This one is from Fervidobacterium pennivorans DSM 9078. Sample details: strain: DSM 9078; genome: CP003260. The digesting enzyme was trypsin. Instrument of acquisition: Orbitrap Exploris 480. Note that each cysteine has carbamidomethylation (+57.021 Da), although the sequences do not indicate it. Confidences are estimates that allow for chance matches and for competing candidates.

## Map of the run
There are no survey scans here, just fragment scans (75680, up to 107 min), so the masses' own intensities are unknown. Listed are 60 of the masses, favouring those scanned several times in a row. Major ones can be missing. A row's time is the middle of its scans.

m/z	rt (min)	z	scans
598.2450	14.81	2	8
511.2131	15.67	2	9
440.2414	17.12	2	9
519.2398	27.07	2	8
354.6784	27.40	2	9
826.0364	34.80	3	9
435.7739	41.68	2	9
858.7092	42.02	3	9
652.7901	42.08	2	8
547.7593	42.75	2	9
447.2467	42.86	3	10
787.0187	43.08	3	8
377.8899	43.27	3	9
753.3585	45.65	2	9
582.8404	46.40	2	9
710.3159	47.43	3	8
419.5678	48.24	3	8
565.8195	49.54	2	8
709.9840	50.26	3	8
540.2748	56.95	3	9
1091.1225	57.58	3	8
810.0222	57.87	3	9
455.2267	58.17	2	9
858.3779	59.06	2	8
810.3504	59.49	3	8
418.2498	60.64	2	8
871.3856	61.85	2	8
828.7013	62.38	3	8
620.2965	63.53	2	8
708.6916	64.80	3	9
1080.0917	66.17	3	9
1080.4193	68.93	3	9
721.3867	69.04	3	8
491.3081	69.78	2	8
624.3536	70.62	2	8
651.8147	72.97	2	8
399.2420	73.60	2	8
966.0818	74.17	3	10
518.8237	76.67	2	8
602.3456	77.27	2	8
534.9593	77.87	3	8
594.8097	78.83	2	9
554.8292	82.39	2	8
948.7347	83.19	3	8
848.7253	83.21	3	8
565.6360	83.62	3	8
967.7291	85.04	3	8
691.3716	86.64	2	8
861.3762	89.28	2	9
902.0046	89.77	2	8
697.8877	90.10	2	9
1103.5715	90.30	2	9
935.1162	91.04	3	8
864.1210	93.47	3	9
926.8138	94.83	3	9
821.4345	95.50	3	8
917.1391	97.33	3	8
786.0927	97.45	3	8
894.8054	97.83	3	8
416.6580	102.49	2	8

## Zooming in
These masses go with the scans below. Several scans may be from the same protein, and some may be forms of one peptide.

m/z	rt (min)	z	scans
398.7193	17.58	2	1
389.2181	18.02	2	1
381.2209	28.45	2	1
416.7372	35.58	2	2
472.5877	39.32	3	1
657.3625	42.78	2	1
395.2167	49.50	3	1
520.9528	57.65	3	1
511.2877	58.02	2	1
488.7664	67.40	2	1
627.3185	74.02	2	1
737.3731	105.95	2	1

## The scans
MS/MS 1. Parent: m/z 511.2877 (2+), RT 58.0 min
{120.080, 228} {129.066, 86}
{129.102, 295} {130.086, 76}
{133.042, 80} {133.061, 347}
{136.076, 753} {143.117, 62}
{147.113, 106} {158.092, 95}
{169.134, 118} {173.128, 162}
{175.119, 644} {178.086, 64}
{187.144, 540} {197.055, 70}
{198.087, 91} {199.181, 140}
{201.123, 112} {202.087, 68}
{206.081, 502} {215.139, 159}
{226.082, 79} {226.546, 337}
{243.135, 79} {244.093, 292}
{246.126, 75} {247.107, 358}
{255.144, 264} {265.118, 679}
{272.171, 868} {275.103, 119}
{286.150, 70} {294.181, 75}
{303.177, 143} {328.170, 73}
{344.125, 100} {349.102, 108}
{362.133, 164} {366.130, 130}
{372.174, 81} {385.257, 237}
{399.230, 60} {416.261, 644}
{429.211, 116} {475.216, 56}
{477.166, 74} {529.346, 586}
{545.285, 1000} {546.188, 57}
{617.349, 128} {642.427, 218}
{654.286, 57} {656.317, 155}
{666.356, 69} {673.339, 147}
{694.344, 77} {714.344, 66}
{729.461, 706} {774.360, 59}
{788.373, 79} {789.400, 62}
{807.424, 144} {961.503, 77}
Interpreted peaks: [(175.119, "y1"), (303.177, "y2"), (416.261, "y3"), (529.346, "y4"), (642.427, "y5"), (729.461, "y6"), (158.092, "y1-NH3"), (286.150, "y2-NH3"), (399.230, "y3-NH3"), (275.103, "b2-H2O"), (362.133, "b3-H2O"), (475.216, "b4-H2O"), (265.118, "a2"), (136.076, "imm(Y)")]
Best hit: EYSLILQR - 0.99

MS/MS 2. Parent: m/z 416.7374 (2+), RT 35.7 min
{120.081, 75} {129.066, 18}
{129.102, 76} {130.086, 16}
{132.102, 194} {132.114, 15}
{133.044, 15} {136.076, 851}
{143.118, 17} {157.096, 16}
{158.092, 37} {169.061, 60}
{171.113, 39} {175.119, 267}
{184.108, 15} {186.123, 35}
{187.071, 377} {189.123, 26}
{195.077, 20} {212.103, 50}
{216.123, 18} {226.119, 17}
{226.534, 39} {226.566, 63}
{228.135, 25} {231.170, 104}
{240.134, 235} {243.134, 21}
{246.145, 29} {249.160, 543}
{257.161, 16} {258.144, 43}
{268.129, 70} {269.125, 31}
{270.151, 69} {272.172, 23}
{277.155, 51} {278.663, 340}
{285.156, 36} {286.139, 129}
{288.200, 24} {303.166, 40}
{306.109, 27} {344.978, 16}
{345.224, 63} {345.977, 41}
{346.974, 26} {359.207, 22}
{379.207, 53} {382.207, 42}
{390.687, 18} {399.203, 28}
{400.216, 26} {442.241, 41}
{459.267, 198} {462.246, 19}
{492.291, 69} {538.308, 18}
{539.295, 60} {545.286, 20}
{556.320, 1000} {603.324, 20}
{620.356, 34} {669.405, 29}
Interpreted peaks: [(175.119, "y1"), (288.200, "y2"), (345.224, "y3"), (459.267, "y4"), (556.320, "y5"), (278.663, "y5++"), (669.405, "y6"), (277.155, "b2"), (158.092, "y1-NH3"), (442.241, "y4-NH3"), (539.295, "y5-NH3"), (270.151, "y5-NH3++"), (249.160, "a2"), (143.118, "int. GL-CO"), (171.113, "int. GL"), (184.108, "int. PN-CO"), (212.103, "int. PN"), (269.125, "int. PNG"), (285.156, "int. NGL"), (382.207, "int. LPNG"), (136.076, "imm(Y)")]
Best hit: YLPNGLR - 0.99

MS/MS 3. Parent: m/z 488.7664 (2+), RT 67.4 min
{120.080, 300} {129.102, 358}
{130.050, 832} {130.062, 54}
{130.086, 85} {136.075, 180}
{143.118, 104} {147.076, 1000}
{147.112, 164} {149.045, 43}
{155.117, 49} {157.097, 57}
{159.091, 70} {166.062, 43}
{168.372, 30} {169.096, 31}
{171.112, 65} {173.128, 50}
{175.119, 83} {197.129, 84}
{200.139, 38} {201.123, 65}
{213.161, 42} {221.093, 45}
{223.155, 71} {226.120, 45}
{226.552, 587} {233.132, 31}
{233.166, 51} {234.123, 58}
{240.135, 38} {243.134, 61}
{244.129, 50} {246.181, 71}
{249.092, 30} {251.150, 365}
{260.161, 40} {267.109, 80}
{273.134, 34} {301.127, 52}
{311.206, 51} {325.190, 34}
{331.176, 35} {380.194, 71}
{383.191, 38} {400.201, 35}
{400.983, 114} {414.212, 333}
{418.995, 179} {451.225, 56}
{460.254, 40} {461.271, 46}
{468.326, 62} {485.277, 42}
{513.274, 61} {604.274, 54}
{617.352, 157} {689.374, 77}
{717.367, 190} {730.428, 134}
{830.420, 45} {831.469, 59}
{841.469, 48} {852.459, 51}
Interpreted peaks: [(147.076, "y1"), (260.161, "y2"), (251.150, "b2"), (414.212, "b3"), (513.274, "b4"), (717.367, "b6"), (130.050, "y1-NH3"), (243.134, "y2-NH3"), (223.155, "a2"), (689.374, "a6"), (143.118, "int. GI-CO"), (171.112, "int. GI"), (273.134, "int. HY-CO"), (301.127, "int. HY"), (120.080, "imm(F)"), (136.075, "imm(Y)")]
Best hit: LHYVFGIQ - 0.95

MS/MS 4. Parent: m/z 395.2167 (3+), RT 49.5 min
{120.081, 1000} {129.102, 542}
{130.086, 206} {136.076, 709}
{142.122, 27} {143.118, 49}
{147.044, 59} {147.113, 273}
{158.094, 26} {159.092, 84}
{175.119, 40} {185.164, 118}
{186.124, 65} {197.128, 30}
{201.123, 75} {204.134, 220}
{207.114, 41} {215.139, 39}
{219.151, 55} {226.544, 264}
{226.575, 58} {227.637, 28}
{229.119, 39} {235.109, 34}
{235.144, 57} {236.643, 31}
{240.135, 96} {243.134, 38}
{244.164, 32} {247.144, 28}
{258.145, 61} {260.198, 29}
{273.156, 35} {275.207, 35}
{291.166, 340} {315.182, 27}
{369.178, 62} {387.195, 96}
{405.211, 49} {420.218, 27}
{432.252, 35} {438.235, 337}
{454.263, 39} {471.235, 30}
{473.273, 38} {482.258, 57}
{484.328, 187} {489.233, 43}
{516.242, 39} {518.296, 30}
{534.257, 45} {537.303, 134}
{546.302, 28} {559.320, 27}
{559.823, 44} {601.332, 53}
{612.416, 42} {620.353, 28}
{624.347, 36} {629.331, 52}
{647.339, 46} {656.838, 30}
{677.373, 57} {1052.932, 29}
Interpreted peaks: [(147.113, "y1"), (204.134, "y2"), (291.166, "y3"), (438.235, "y4"), (537.303, "y5"), (258.145, "b2"), (647.339, "b5"), (129.102, "y1-H2O"), (130.086, "y1-NH3"), (186.124, "y2-H2O"), (273.156, "y3-H2O"), (240.135, "b2-H2O"), (369.178, "b3-H2O"), (482.258, "b4-H2O"), (629.331, "b5-H2O"), (207.114, "int. FS-CO"), (215.139, "int. EI-CO"), (219.151, "int. FV-CO"), (235.109, "int. FS"), (243.134, "int. EI"), (247.144, "int. FV"), (518.296, "int. KEIF"), (120.081, "imm(F)")]
Best hit: EKEIFVFSGK - 0.99

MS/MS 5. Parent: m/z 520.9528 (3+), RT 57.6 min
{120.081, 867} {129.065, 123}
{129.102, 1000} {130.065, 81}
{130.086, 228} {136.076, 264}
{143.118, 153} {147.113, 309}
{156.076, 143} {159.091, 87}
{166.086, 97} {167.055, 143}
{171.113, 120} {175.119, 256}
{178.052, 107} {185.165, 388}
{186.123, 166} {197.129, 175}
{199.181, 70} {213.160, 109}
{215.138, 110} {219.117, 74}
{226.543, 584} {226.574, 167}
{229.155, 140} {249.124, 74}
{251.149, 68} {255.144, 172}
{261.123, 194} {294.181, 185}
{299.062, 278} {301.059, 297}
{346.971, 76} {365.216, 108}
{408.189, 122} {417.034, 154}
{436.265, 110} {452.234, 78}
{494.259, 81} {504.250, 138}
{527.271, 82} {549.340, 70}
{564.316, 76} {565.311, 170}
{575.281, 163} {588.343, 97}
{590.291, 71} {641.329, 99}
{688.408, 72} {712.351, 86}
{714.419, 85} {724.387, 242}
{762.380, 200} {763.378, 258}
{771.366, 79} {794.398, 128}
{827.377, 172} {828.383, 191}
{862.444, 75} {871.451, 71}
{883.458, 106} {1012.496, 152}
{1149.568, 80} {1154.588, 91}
Interpreted peaks: [(147.113, "y1"), (294.181, "y2"), (365.216, "y3"), (494.259, "y4"), (641.329, "y5"), (883.458, "y7"), (1012.496, "y8"), (575.281, "y9++"), (724.387, "y12++"), (171.113, "b2"), (129.102, "y1-H2O"), (130.086, "y1-NH3"), (143.118, "a2"), (436.265, "int. GKLH"), (120.081, "imm(F)")]
Best hit: LGKLHELEFEAFK - 0.99

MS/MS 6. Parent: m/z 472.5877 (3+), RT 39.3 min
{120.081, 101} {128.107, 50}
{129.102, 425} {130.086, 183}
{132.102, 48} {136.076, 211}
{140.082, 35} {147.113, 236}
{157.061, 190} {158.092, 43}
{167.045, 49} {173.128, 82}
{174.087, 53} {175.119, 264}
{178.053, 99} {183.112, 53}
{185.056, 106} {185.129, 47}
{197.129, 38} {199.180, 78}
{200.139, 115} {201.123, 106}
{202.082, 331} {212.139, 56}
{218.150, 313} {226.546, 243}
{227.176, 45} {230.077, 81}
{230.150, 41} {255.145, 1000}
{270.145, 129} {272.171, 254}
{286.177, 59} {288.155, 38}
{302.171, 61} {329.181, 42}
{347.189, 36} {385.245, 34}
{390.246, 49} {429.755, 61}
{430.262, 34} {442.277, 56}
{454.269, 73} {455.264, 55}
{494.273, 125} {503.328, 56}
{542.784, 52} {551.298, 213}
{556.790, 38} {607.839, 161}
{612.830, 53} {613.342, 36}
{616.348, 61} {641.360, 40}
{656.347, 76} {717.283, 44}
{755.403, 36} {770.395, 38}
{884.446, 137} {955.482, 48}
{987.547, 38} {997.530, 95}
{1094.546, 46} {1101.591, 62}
Interpreted peaks: [(147.113, "y1"), (218.150, "y2"), (347.189, "y3"), (429.755, "y7++"), (987.547, "y8"), (494.273, "y8++"), (1101.591, "y9"), (551.298, "y9++"), (607.839, "y10++"), (202.082, "b2"), (129.102, "y1-H2O"), (130.086, "y1-NH3"), (200.139, "y2-H2O"), (201.123, "y2-NH3"), (329.181, "y3-H2O"), (542.784, "y9-NH3++"), (656.347, "y11-NH3++"), (185.056, "b2-NH3"), (174.087, "a2")]
Best hit: SNINELREIEAK - 0.99

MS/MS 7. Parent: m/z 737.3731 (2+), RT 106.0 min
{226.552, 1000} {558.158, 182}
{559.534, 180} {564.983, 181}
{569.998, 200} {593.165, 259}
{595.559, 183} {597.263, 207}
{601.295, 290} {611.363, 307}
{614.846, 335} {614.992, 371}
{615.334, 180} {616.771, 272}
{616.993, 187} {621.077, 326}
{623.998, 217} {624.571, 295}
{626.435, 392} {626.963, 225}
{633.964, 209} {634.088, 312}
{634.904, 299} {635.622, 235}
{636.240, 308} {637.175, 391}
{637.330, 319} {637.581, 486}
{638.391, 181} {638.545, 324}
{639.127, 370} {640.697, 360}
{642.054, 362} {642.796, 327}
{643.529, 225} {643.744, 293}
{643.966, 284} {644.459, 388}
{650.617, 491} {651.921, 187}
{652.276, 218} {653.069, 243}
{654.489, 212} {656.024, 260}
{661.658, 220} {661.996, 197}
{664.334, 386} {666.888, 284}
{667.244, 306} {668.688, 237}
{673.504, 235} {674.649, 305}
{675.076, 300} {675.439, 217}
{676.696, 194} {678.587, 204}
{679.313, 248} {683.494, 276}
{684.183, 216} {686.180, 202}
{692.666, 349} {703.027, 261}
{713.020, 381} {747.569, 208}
Interpreted peaks: none made
Best hit: no peptide assigned

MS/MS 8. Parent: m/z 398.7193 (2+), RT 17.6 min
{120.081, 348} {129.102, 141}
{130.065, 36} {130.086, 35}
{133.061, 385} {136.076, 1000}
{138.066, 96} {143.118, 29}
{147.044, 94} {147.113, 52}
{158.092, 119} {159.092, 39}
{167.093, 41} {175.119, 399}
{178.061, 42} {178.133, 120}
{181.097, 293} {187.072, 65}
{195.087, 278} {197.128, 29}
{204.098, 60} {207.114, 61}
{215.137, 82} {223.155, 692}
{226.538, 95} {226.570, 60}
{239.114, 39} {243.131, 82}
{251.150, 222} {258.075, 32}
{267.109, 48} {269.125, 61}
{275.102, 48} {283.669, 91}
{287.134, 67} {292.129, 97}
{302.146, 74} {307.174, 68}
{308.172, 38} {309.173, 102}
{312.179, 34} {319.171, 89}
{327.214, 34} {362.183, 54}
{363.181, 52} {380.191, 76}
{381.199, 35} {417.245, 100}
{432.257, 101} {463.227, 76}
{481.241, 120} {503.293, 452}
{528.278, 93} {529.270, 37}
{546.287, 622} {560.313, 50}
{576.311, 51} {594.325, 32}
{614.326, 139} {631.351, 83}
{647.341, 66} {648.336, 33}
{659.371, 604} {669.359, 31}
Interpreted peaks: [(147.113, "y1"), (560.313, "y5"), (659.371, "y6"), (269.125, "b5++"), (129.102, "y1-H2O"), (130.086, "y1-NH3")]
Best hit: HVNEGLK - 0.90
Looks chimeric with: YQAISGR (2+), giving y1 175.119, b2 292.129, y3 319.171, y4 432.257, y5 503.293, y6 631.351

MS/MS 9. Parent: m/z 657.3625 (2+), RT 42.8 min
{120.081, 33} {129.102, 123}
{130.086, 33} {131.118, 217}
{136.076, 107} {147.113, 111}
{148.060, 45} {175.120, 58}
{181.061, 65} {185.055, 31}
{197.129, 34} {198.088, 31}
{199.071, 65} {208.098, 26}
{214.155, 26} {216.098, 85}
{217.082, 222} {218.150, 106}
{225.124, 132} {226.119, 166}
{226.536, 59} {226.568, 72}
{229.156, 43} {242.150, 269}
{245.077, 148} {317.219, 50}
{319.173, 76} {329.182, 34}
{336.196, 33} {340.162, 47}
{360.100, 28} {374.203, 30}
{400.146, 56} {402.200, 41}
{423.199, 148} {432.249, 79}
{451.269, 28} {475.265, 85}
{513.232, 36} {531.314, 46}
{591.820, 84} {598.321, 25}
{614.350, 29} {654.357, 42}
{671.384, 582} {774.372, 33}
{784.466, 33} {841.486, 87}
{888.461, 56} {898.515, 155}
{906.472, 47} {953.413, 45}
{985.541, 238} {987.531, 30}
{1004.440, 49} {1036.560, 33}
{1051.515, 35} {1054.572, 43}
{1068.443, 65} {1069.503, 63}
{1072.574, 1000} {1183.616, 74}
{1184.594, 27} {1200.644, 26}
Interpreted peaks: [(175.120, "y1"), (319.173, "y3"), (475.265, "y5"), (671.384, "y7"), (336.196, "y7++"), (784.466, "y8"), (841.486, "y9"), (898.515, "y10"), (985.541, "y11"), (1072.574, "y12"), (1200.644, "y13"), (242.150, "b2"), (329.182, "b3"), (654.357, "y7-NH3"), (1054.572, "y12-H2O"), (1183.616, "y13-NH3"), (591.820, "y13-H2O++"), (225.124, "b2-NH3"), (513.232, "b6-NH3"), (214.155, "a2"), (197.129, "int. PV"), (198.088, "int. QS-H2O"), (216.098, "int. QS")]
Best hit: IQSSGGLPVGVSGR - 0.99

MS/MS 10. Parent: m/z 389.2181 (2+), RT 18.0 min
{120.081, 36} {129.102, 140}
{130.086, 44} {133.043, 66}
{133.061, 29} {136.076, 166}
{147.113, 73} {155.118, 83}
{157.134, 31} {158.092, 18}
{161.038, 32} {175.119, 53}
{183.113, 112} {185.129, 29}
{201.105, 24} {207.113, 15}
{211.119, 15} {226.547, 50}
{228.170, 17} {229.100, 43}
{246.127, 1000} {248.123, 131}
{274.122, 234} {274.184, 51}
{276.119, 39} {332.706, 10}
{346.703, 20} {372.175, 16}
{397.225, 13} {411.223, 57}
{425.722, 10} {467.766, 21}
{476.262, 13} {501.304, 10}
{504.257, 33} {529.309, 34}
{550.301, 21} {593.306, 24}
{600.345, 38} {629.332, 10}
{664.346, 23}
Interpreted peaks: [(175.119, "y1"), (593.306, "y5"), (664.346, "y6"), (185.129, "b2"), (158.092, "y1-NH3"), (529.309, "y5-CH4SO"), (600.345, "y6-CH4SO"), (157.134, "a2")]
Best hit: IASM[+15.9949]IAR - 0.90

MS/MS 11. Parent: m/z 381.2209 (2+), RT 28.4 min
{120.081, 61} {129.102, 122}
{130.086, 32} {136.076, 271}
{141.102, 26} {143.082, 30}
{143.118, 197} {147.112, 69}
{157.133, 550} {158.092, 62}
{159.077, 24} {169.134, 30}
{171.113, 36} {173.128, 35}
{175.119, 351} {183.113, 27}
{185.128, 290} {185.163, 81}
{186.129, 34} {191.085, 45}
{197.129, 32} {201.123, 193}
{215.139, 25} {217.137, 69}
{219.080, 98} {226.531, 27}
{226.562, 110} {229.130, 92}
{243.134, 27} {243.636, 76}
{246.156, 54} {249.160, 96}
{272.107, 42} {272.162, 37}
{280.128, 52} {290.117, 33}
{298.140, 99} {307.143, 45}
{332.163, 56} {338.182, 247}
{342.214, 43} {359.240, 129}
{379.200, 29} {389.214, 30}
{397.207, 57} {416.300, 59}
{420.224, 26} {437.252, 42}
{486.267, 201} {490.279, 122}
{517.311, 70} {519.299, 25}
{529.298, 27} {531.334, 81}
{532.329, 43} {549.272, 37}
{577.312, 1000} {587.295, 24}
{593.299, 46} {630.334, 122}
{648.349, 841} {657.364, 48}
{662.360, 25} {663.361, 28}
Against scan 10, the neutral mass is about 15.99 Da lighter. Recurring here: that scan's b2 and y1. Moved by the same mass: scan 10's y5 to 577.312, y6 to 648.349.
Interpreted peaks: [(175.119, "y1"), (246.156, "y2"), (359.240, "y3"), (490.279, "y4"), (577.312, "y5"), (648.349, "y6"), (185.128, "b2"), (272.162, "b3"), (158.092, "y1-NH3"), (229.130, "y2-NH3"), (342.214, "y3-NH3"), (630.334, "y6-H2O"), (157.133, "a2"), (159.077, "int. AS"), (191.085, "int. SM-CO"), (219.080, "int. SM"), (272.107, "int. ASM-H2O"), (290.117, "int. ASM"), (332.163, "int. SMI")]
Best hit: IASMIAR - 0.99

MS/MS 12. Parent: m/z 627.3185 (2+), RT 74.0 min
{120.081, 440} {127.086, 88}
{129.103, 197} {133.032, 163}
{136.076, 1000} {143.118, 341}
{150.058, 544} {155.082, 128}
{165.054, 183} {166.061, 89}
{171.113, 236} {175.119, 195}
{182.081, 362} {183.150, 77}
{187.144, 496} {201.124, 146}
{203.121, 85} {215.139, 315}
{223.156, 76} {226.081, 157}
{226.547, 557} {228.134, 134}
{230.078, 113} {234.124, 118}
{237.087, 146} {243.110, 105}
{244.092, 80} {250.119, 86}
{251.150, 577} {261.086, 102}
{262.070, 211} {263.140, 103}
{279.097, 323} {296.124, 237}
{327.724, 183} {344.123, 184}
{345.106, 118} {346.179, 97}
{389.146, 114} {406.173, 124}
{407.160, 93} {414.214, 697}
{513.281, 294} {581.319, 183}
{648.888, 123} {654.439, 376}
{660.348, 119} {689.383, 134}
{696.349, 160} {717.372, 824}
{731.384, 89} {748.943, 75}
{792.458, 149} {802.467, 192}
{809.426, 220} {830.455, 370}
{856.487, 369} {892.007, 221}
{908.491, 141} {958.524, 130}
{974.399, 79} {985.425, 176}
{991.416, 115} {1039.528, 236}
Against scan 3, this peptide measures about 277.10 Da heavier. Shared peaks include scan 3's b2, b3, b4 and b6.
Interpreted peaks: [(182.081, "y1"), (296.124, "y2"), (251.150, "b2"), (414.214, "b3"), (513.281, "b4"), (660.348, "b5"), (717.372, "b6"), (830.455, "b7"), (279.097, "y2-NH3"), (406.173, "y3-H2O"), (407.160, "y3-NH3"), (223.156, "a2"), (802.467, "a7"), (120.081, "imm(F)"), (136.076, "imm(Y)")]
Best hit: LHYVFGIQNY - 0.99

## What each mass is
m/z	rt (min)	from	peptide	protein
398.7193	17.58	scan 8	HVNEGLK	thiI
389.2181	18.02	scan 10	IASM[+15.9949]IAR	thiI
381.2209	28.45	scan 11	IASMIAR	thiI
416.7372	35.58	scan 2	YLPNGLR	thiI
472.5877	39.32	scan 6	SNINELREIEAK	thiI
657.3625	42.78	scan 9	IQSSGGLPVGVSGR	thiI
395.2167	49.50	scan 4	EKEIFVFSGK	thiI
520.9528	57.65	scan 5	LGKLHELEFEAFK	thiI
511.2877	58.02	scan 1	EYSLILQR	thiI
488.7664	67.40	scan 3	LHYVFGIQ	thiI
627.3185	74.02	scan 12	LHYVFGIQNY	thiI
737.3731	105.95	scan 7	unknown	-

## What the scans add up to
- Scans 1, 2, 3, 4, 5, 6, 8, 9, 10, 11 and 12: 10 peptides of Probable tRNA sulfurtransferase (thiI, H9UAT2). These scans cover residues 62-71, 95-101, 153-176, 230-236, 256-263, 269-275 and 355-379 of its 390 residues.